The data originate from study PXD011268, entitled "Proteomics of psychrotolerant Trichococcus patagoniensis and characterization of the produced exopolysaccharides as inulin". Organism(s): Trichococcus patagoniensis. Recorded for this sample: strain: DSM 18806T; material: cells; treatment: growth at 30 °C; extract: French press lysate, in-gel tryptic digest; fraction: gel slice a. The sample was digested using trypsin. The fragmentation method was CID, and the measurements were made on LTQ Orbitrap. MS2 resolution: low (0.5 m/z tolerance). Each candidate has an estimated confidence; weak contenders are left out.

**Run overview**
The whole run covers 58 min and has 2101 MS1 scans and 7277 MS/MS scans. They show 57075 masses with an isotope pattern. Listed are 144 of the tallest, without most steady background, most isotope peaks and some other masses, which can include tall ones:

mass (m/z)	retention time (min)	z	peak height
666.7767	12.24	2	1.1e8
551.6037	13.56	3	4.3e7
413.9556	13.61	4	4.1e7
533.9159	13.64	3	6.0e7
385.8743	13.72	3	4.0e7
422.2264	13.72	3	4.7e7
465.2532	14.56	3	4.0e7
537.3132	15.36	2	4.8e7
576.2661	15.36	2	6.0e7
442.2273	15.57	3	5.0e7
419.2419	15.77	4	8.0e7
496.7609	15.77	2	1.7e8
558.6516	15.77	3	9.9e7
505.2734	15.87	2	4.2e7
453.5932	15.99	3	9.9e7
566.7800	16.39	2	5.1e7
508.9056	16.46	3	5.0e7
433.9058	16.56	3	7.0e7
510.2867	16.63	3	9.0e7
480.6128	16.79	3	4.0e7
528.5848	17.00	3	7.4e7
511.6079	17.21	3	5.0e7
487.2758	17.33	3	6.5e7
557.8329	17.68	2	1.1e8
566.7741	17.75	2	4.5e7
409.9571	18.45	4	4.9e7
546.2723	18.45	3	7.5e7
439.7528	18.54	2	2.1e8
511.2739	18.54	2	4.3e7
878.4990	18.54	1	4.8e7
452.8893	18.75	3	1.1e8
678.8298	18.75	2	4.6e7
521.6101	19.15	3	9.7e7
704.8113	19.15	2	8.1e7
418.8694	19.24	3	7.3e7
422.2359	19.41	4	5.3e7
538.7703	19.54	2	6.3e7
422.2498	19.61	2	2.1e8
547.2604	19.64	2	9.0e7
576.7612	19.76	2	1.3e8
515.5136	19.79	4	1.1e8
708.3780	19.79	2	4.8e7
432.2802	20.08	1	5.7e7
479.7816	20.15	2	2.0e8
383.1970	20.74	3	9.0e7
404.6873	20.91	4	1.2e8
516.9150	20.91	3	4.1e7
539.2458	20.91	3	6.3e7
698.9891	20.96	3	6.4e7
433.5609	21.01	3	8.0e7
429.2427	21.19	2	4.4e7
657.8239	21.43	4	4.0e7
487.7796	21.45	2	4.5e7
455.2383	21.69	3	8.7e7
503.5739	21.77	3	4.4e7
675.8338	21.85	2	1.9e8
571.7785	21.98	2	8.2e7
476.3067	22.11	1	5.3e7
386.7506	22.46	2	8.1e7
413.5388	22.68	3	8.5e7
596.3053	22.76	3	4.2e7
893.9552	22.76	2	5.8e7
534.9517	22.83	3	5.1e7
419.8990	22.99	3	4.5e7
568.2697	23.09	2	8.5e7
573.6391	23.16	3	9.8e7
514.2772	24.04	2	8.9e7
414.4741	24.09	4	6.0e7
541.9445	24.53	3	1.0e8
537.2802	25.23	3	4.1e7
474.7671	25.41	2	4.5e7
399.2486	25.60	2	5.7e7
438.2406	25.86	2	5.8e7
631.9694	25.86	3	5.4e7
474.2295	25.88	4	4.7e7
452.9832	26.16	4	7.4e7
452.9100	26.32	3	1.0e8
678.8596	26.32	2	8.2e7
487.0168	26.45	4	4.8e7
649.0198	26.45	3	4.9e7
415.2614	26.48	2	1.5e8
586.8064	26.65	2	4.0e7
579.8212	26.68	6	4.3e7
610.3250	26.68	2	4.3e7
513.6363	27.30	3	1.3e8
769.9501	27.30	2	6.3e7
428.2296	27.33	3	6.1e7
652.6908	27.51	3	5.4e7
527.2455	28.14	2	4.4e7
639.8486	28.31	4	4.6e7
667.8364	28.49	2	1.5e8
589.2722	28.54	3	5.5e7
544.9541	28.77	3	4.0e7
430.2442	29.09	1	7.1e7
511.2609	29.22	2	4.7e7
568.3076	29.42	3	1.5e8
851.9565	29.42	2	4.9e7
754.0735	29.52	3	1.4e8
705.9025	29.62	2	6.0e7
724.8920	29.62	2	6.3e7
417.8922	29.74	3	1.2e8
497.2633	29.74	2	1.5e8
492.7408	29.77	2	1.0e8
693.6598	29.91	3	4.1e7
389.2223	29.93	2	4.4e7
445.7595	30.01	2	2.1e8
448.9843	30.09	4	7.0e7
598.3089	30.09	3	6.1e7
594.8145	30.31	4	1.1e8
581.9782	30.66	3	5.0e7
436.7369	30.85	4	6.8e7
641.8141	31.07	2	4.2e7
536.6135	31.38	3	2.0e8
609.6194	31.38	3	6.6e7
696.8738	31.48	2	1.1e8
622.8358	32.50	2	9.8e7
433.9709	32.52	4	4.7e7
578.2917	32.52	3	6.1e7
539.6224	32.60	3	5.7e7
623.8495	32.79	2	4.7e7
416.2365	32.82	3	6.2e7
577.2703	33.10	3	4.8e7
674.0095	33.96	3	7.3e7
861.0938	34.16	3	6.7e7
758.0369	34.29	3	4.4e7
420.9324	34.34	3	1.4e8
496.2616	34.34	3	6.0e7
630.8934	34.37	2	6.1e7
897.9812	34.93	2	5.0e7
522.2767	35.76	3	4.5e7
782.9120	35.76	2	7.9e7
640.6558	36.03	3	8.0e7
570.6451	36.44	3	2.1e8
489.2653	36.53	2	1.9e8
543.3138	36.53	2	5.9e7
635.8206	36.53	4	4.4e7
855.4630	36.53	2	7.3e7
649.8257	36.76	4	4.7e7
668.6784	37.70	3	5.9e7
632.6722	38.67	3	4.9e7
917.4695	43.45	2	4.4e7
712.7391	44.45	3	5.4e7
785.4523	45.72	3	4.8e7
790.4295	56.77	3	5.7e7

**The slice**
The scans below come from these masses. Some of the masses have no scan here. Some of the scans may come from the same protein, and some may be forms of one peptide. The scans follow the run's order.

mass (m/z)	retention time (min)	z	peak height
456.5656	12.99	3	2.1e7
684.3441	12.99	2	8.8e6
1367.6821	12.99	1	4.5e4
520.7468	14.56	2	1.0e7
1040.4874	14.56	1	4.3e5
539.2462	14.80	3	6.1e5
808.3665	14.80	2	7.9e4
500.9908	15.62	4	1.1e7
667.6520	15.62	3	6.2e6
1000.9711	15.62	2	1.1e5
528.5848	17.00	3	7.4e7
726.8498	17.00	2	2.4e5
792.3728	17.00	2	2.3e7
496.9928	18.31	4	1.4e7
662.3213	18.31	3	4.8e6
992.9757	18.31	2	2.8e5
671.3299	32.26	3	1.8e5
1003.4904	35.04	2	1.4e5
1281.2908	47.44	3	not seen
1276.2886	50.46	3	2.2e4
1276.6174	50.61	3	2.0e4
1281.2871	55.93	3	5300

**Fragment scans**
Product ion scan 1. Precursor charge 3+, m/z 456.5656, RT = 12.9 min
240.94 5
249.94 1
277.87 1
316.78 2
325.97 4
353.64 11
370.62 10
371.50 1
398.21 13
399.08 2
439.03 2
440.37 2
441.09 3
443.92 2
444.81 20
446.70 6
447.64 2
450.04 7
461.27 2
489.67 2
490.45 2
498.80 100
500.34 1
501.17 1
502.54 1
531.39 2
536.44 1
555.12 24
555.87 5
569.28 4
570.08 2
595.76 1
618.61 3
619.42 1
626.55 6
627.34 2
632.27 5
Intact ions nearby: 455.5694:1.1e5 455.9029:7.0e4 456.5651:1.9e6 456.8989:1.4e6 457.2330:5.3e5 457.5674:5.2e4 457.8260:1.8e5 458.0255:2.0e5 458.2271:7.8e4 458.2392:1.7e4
Fragment assignments: y5 = 531.39; y6 = 632.27; y6^2 = 316.78; y7^2 = 398.21; y9^2 = 498.80; y10^3 = 370.62; y10^2 or b5-18 = 555.12
Peptide call: EEISNYTGKAQK
Match probability: 0.99
Alternatives: -
Source protein: Aldehyde-alcohol dehydrogenase (C8U37_1337, A0A2T5I843)

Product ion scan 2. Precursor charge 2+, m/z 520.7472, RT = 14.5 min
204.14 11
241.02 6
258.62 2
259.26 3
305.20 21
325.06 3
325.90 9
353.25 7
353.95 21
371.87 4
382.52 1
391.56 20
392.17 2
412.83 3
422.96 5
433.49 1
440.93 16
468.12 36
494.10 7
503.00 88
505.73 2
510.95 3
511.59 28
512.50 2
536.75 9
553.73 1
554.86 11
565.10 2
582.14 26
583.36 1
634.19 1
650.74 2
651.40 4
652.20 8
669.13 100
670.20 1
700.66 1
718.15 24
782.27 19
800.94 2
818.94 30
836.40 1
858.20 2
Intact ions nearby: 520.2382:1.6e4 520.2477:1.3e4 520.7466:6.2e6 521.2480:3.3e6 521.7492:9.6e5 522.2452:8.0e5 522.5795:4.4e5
Fragment assignments: y2 = 204.14; y3 = 305.20; y4 = 468.12; y5 = 582.14; y6 = 669.13; y7 = 782.27; y7^2 = 391.56; b3 = 371.87; y6-17 = 652.20; b2-18 = 241.02; b3-18 = 353.95; b4-18 = 440.93; b6-18 = 718.15; precursor-18^2 = 511.59; y6 iso1 = 670.20
Peptide call: EEISNYTGK
Match probability: 0.99
Alternatives: -
Source protein: Aldehyde-alcohol dehydrogenase (C8U37_1337, A0A2T5I843)

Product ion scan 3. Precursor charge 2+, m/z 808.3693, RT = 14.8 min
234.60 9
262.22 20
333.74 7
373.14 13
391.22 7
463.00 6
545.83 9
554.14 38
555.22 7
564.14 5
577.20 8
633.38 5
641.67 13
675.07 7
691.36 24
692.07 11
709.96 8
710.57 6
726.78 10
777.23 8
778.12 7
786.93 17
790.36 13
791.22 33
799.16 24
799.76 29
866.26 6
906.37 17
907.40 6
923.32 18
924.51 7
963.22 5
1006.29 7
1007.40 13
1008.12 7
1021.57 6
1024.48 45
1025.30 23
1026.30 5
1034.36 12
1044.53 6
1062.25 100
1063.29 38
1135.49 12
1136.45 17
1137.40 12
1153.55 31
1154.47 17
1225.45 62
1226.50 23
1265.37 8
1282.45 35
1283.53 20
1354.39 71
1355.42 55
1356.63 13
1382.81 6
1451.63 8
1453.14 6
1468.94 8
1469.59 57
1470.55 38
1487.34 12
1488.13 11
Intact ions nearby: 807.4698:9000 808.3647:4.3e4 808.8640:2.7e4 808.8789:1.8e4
Fragment assignments: y2 = 262.22; y3 = 391.22; y4 = 554.14; y7 = 866.26; y8 = 923.32; y9 = 1024.48; y10 = 1153.55; y10^2 = 577.20; y11 = 1282.45; y11^2 = 641.67; y12^2 = 691.36; y13^2 = 726.78; b4 = 463.00; b8 = 906.37; b9 = 963.22; b10 = 1062.25; b11 = 1225.45; b12 = 1354.39; b13 = 1469.59; y3-18 = 373.14; y9-18 = 1006.29; y9-17 = 1007.40; y10-18 = 1135.49; y10-17 = 1136.45; b6-18 = 675.07; b10-18 = 1044.53; b13-18 = 1451.63; a5 = 564.14; a10 = 1034.36; precursor-18^2 = 799.16; y4 iso1 = 555.22; b8 iso1 = 907.40; y8 iso1 = 924.51; y9 iso1 = 1025.30; b10 iso1 = 1063.29; y10-17 iso1 = 1137.40; y10 iso1 = 1154.47; b11 iso1 = 1226.50; y11 iso1 = 1283.53; b12 iso1 = 1355.42; b13 iso1 = 1470.55
Peptide call: M(diox)AVEETGRGVYEDK
Match probability: 0.90
Alternatives: -
Source protein: Aldehyde-alcohol dehydrogenase (C8U37_1337, A0A2T5I843)

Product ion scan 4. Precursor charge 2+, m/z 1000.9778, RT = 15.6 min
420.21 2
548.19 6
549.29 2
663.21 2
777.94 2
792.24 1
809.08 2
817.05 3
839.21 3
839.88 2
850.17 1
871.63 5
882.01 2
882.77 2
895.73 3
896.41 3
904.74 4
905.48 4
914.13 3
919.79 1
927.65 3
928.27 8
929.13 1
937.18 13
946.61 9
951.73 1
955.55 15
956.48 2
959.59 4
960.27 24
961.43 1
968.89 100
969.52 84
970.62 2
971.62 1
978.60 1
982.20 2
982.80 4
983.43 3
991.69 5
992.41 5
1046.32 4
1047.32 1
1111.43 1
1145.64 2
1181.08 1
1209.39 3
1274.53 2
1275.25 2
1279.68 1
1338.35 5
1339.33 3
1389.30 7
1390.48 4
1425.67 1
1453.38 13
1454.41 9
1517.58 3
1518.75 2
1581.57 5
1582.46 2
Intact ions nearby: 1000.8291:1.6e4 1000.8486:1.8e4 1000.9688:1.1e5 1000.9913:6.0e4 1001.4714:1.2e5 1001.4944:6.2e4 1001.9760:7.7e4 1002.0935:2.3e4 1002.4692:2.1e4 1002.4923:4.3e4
Fragment assignments: y5 = 663.21; y6 = 792.24; y7 = 955.55; y13^2 = 777.94; b10 = 1046.32; b11 = 1209.39; b12 = 1338.35; b13 = 1453.38; b14 = 1581.57; y7-18 = 937.18; y7 iso1 = 956.48; b10 iso1 = 1047.32; b12 iso1 = 1339.33; b13 iso1 = 1454.41; b14 iso1 = 1582.46
Peptide call: M(ox)AVEETGRGVYEDKC(cam)IK
Match probability: 0.99
Alternatives: -
Source protein: Aldehyde-alcohol dehydrogenase (C8U37_1337, A0A2T5I843)

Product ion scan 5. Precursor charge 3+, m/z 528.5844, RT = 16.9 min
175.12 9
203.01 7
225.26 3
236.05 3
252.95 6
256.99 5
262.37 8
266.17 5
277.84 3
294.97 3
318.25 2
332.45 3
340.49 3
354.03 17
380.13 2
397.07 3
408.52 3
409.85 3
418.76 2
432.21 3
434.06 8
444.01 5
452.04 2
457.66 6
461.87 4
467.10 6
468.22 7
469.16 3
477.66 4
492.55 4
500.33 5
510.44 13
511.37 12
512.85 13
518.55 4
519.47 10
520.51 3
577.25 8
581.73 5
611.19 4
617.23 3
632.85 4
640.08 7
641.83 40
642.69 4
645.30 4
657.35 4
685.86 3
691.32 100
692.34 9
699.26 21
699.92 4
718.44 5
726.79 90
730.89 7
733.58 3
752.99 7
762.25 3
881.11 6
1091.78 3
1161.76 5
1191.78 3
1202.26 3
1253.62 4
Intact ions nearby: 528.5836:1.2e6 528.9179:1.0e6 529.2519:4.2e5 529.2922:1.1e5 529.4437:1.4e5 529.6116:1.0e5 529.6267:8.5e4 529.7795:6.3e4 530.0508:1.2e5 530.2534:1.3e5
Relative to scan 3, this peptide measures about 31.99 Da lighter. Recurring here: scan 3's y2, y10^2, y11^2, y12^2 and y13^2.
Fragment assignments: y2 = 262.37; y7^2 = 434.06; y9^2 = 512.85; y10^2 = 577.25; y11^2 = 641.83; y12^2 = 691.32; y13^2 = 726.79; b2 = 203.01; a2 = 175.12
Peptide call: MAVEETGRGVYEDK
Match probability: 0.99
Alternatives: -
Source protein: Aldehyde-alcohol dehydrogenase (C8U37_1337, A0A2T5I843)

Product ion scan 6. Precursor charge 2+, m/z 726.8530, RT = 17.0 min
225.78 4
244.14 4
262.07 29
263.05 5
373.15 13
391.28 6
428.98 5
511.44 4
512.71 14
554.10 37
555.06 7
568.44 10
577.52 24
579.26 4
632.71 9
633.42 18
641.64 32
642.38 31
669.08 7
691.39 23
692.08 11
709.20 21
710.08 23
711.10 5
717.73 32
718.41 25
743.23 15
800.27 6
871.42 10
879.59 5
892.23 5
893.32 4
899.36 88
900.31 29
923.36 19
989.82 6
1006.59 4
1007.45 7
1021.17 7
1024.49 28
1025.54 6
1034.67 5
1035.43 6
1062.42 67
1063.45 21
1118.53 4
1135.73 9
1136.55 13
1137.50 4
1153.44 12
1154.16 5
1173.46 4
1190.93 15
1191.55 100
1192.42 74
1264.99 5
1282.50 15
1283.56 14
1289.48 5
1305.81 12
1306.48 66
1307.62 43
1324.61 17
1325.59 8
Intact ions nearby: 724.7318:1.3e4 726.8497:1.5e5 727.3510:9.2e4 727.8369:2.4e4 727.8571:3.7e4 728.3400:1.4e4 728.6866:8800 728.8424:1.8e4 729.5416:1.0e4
Against scan 5, this peptide measures about 131.04 Da lighter. The two peak together, so the shorter may have broken off the longer in the ion source. Recurring here: that scan's y2, y9^2, y10^2, y11^2 and y12^2.
Fragment assignments: y2 = 262.07; y3 = 391.28; y4 = 554.10; y8 = 923.36; y9 = 1024.49; y9^2 = 512.71; y10 = 1153.44; y10^2 = 577.52; y11 = 1282.50; y11^2 = 641.64; y12^2 = 691.39; b4 = 428.98; b7 = 743.23; b8 = 800.27; b9 = 899.36; b10 = 1062.42; b11 = 1191.55; b12 = 1306.48; y2-18 = 244.14; y3-18 = 373.15; y9-17 = 1007.45; y11-18^2 = 632.71; b11-18 = 1173.46; b12-17 = 1289.48; a9 = 871.42; precursor-18^2 = 717.73; y4 iso1 = 555.06; b9 iso1 = 900.31; y9 iso1 = 1025.54; b10 iso1 = 1063.45; b11 iso1 = 1192.42; y11 iso1 = 1283.56; b12 iso1 = 1307.62
Peptide call: AVEETGRGVYEDK
Match probability: 0.99
Alternatives: -
Source protein: Aldehyde-alcohol dehydrogenase (C8U37_1337, A0A2T5I843)

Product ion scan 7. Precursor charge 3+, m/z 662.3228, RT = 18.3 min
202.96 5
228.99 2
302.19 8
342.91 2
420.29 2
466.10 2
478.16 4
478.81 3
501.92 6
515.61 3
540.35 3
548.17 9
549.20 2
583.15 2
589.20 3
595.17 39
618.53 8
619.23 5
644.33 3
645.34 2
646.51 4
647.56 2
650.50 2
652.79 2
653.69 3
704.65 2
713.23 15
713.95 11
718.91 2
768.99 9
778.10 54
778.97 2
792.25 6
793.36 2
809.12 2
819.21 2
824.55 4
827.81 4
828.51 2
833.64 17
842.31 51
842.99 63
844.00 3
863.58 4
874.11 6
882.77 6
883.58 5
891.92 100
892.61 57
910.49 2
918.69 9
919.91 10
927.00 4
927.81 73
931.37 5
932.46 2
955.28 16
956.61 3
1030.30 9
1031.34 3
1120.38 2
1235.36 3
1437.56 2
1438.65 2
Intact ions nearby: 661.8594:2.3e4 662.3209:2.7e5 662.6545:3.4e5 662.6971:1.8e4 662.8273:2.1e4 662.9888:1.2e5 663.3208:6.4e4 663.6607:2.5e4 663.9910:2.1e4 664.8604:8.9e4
Compared with scan 4, the neutral mass is about 15.99 Da lighter. Shared peaks include scan 4's y6, y7 and y13^2. Shifted by that mass: scan 4's b10 to 1030.30, b13 to 1437.56.
Fragment assignments: y4 = 548.17; y6 = 792.25; y7 = 955.28; y7^2 = 478.16; y12^2 = 713.23; y13^2 = 778.10; y14^2 = 842.31; y15^2 = 891.92; y15^3 = 595.17; y16^2 = 927.81; y16^3 = 618.53; b2 = 202.96; b3 = 302.19; b8 = 874.11; b9 = 931.37; b10 = 1030.30; b10^2 = 515.61; b13 = 1437.56; b15^2 = 863.58; b16^2 = 919.91; y13-18^2 = 768.99; y15-18^2 = 882.77; y14-18^2 or y14-17^2 = 833.64; y16-18^2 or y16-17^2 = 918.69; y4 iso1 = 549.20; y6 iso1 = 793.36; b9 iso1 = 932.46; b10 iso1 = 1031.34; b13 iso1 = 1438.65
Peptide call: MAVEETGRGVYEDKC(cam)IK
Match probability: 0.99
Alternatives: -
Source protein: Aldehyde-alcohol dehydrogenase (C8U37_1337, A0A2T5I843)

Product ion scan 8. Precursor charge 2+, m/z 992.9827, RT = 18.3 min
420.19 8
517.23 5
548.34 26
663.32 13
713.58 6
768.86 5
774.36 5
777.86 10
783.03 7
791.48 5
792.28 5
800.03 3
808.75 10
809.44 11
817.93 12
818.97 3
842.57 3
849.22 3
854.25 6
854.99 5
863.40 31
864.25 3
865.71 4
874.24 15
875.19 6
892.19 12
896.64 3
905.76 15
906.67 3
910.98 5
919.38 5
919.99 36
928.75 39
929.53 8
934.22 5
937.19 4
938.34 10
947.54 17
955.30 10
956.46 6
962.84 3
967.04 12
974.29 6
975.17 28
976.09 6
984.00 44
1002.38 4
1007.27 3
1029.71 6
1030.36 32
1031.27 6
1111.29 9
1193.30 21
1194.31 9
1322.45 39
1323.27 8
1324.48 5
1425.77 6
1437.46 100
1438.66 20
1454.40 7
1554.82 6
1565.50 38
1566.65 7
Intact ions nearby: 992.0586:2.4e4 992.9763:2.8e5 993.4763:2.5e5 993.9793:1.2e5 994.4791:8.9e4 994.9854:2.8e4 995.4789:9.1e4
Same neutral mass as scan 7, in a different charge state and at about the same time. Recurring here: scan 7's b13, b15^2, b16^2, y4, y6, y7, y13^2 and y15^2.
Fragment assignments: y3 = 420.19; y4 = 548.34; y5 = 663.32; y6 = 792.28; y7 = 955.30; y9 = 1111.29; y13^2 = 777.86; y15^2 = 892.19; b8 = 874.24; b10 = 1030.36; b11 = 1193.30; b12 = 1322.45; b13 = 1437.46; b14 = 1565.50; b15^2 = 863.40; b16^2 = 919.99; y7-17 = 938.34; a10 = 1002.38; precursor-18^2 = 984.00; b8 iso1 = 875.19; y7 iso1 = 956.46; b10 iso1 = 1031.27; b11 iso1 = 1194.31; b12 iso1 = 1323.27; b13 iso1 = 1438.66; b14 iso1 = 1566.65
Peptide call: MAVEETGRGVYEDKC(cam)IK
Match probability: 0.99
Alternatives: -
Source protein: Aldehyde-alcohol dehydrogenase (C8U37_1337, A0A2T5I843)

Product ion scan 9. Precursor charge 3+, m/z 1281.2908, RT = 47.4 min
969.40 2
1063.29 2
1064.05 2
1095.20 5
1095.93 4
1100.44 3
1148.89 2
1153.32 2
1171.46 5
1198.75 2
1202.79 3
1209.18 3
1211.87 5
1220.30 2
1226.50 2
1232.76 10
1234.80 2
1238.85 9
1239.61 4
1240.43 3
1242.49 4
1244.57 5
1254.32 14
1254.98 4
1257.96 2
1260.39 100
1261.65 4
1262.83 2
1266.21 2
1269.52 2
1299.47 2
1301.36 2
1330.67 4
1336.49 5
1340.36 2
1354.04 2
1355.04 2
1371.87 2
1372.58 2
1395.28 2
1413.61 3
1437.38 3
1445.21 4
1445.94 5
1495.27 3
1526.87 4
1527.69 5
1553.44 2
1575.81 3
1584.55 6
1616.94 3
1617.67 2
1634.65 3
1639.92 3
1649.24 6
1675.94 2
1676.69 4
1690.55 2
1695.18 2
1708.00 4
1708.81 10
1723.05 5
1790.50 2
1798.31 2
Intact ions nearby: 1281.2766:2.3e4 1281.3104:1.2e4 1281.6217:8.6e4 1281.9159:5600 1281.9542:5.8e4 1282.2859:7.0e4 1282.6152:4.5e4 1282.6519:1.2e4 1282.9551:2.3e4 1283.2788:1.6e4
Fragment assignments: y9 = 1100.44; y10 = 1171.46; y11 = 1242.49; y19^2 = 1095.20; y23^2 = 1330.67; y25^2 = 1445.21; y26^2 = 1526.87; b24^2 = 1371.87; b29^2 = 1708.00; b32^3 = 1232.76
Peptide call: ALTLFEDYTQEQVDHIVHEM(ox)ALAAMEQHM(ox)PLAK
Match probability: 0.75
Alternatives: ALTLFEDYTQEQVDHIVHEM(ox)ALAAM(ox)EQHMPLAK, 0.10
Positional isomers that this scan does not fully resolve.
Source protein: Aldehyde-alcohol dehydrogenase (C8U37_1337, A0A2T5I843)

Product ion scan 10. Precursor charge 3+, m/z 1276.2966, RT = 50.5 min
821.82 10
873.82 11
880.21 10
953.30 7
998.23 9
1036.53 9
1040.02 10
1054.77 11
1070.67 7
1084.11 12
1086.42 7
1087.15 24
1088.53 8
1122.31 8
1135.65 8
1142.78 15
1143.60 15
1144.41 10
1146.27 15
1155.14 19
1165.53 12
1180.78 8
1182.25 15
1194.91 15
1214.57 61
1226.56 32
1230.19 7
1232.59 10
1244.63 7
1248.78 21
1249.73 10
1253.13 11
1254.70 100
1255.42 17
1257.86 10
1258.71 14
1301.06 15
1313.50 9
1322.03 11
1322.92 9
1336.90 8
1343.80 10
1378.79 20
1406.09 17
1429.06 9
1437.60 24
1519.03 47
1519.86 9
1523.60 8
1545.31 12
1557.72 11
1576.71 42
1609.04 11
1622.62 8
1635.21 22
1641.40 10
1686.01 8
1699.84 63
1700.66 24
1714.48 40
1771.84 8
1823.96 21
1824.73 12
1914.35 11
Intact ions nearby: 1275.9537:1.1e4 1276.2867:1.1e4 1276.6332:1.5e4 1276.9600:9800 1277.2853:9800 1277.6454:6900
Fragment assignments: y9 = 1084.11; y10 = 1155.14; y11 = 1226.56; y19^2 = 1087.15; y22^2 = 1258.71; y26^2 = 1519.03; y27^2 = 1576.71; y28^2 = 1641.40; y29^2 = 1714.48; y31^3 = 1214.57; b10 = 1182.25; b18^2 = 1070.67; b21^2 = 1244.63; b22^2 = 1301.06; b23^2 = 1336.90; b29^2 = 1699.84; y25^2 or b25^2 = 1437.60
Peptide call: ALTLFEDYTQEQ(deam)VDHIVHEM(ox)ALAAMEQHMPLAK
Match probability: 0.65
Alternatives: ALTLFEDYTQ(deam)EQVDHIVHEM(ox)ALAAMEQHMPLAK, 0.20; ALTLFEDYTQEQVDHIVHEM(ox)ALAAMEQHMPLAK picked at isotope +1, 0.05
The 1 Da shift has two readings: isotope or deamidation.
Source protein: Aldehyde-alcohol dehydrogenase (C8U37_1337, A0A2T5I843)

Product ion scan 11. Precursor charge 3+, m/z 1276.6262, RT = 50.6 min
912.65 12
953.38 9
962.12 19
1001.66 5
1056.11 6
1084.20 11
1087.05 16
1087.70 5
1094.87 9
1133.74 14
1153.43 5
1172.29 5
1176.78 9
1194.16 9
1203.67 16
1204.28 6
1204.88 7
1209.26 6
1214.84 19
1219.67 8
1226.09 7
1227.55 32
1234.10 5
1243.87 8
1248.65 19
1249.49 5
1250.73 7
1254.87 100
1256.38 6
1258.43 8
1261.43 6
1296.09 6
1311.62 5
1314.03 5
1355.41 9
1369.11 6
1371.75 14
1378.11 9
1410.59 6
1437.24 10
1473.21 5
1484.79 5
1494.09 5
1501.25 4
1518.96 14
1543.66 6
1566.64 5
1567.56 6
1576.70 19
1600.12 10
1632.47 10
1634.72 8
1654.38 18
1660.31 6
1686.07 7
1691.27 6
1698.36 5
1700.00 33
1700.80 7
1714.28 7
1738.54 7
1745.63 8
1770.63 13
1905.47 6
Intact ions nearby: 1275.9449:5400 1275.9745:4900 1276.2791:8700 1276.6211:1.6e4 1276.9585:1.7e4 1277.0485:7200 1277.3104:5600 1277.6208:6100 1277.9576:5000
Fragment assignments: y13 = 1410.59; y16^2 = 912.65; y17^2 = 962.12; y19^2 = 1087.05; y21^2 = 1194.16; y26^2 = 1518.96; y27^2 = 1576.70; y29^2 = 1714.28; y30^2 = 1770.63; y31^3 = 1214.84; b11 = 1311.62; b24^2 = 1371.75; b29^2 = 1700.00; b29^3 = 1133.74; b31^3 = 1203.67; b32^3 = 1227.55; y8 or b8 = 953.38; y24-17^2 or y24-18^2 = 1378.11; y25^2 or b25^2 = 1437.24
Peptide call: ALTLFEDYTQEQVDHIVHEM(ox)ALAAMEQHMPLAK picked at isotope +2
Match probability: 0.85
Alternatives: ALTLFEDYTQEQVDHIVHEMALAAM(ox)EQHMPLAK picked at isotope +2, 0.05; ALTLFEDYTQEQVDHIVHEMALAAMEQHM(ox)PLAK picked at isotope +2, 0.05
Positional isomers that this scan does not fully resolve.
Source protein: Aldehyde-alcohol dehydrogenase (C8U37_1337, A0A2T5I843)

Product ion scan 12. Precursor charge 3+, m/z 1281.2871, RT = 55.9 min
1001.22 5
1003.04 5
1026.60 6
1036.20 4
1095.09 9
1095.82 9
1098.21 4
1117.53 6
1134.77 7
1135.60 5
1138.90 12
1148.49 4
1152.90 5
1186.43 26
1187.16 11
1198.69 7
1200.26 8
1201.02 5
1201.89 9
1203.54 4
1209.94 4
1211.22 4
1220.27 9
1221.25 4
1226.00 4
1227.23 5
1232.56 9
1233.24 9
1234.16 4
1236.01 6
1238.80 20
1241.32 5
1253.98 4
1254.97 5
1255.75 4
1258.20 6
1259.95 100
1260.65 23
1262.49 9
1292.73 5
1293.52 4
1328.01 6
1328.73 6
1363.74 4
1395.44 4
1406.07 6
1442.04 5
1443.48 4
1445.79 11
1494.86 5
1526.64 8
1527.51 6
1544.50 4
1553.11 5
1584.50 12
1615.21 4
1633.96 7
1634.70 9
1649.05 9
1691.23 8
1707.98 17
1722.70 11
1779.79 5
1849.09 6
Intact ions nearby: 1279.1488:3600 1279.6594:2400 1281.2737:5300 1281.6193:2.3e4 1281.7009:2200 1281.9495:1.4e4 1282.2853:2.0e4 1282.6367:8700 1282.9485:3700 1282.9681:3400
Fragment assignments: y19^2 = 1095.09; y21^2 = 1201.89; y26^2 = 1526.64; y27^2 = 1584.50; y28^2 = 1649.05; y29^2 = 1722.70; y30^3 = 1186.43; y31^3 = 1220.27; b22^2 = 1292.73; b24^2 = 1363.74; b28^2 = 1634.70; b29^2 = 1707.98; b29^3 = 1138.90
Peptide call: ALTLFEDYTQEQVDHIVHEMALAAM(ox)EQHM(ox)PLAK
Match probability: 0.95
Alternatives: -
Source protein: Aldehyde-alcohol dehydrogenase (C8U37_1337, A0A2T5I843)

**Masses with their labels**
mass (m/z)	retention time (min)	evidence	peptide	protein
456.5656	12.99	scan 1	EEISNYTGKAQK	Aldehyde-alcohol dehydrogenase (A0A2T5I843)
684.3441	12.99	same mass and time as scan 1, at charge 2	EEISNYTGKAQK	Aldehyde-alcohol dehydrogenase (A0A2T5I843)
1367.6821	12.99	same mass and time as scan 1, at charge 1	EEISNYTGKAQK	Aldehyde-alcohol dehydrogenase (A0A2T5I843)
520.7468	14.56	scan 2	EEISNYTGK	Aldehyde-alcohol dehydrogenase (A0A2T5I843)
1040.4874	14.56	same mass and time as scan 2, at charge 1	EEISNYTGK	Aldehyde-alcohol dehydrogenase (A0A2T5I843)
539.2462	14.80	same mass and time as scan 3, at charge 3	M(diox)AVEETGRGVYEDK	Aldehyde-alcohol dehydrogenase (A0A2T5I843)
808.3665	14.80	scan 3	M(diox)AVEETGRGVYEDK	Aldehyde-alcohol dehydrogenase (A0A2T5I843)
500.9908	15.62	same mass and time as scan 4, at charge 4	M(ox)AVEETGRGVYEDKC(cam)IK	Aldehyde-alcohol dehydrogenase (A0A2T5I843)
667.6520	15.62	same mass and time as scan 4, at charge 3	M(ox)AVEETGRGVYEDKC(cam)IK	Aldehyde-alcohol dehydrogenase (A0A2T5I843)
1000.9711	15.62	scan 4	M(ox)AVEETGRGVYEDKC(cam)IK	Aldehyde-alcohol dehydrogenase (A0A2T5I843)
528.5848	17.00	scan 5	MAVEETGRGVYEDK	Aldehyde-alcohol dehydrogenase (A0A2T5I843)
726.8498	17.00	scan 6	AVEETGRGVYEDK	Aldehyde-alcohol dehydrogenase (A0A2T5I843)
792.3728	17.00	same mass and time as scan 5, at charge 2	MAVEETGRGVYEDK	Aldehyde-alcohol dehydrogenase (A0A2T5I843)
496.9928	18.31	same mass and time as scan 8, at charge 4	MAVEETGRGVYEDKC(cam)IK	Aldehyde-alcohol dehydrogenase (A0A2T5I843)
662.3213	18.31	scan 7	MAVEETGRGVYEDKC(cam)IK	Aldehyde-alcohol dehydrogenase (A0A2T5I843)
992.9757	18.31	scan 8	MAVEETGRGVYEDKC(cam)IK	Aldehyde-alcohol dehydrogenase (A0A2T5I843)
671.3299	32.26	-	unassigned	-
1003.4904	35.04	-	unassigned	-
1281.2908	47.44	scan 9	ALTLFEDYTQEQVDHIVHEM(ox)ALAAMEQHM(ox)PLAK (site uncertain)	Aldehyde-alcohol dehydrogenase (A0A2T5I843)
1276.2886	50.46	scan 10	ALTLFEDYTQEQ(deam)VDHIVHEM(ox)ALAAMEQHMPLAK (uncertain)	Aldehyde-alcohol dehydrogenase (A0A2T5I843)
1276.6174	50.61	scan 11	ALTLFEDYTQEQVDHIVHEM(ox)ALAAMEQHMPLAK picked at isotope +2 (site uncertain)	Aldehyde-alcohol dehydrogenase (A0A2T5I843)
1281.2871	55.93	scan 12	ALTLFEDYTQEQVDHIVHEMALAAM(ox)EQHM(ox)PLAK	Aldehyde-alcohol dehydrogenase (A0A2T5I843)

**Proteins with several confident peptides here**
- Scans 1, 2, 3, 4, 5, 6, 7, 8, 9, 10, 11 and 12: 6 peptides of Aldehyde-alcohol dehydrogenase (C8U37_1337, A0A2T5I843). These scans cover residues 19-80 of its 867 residues.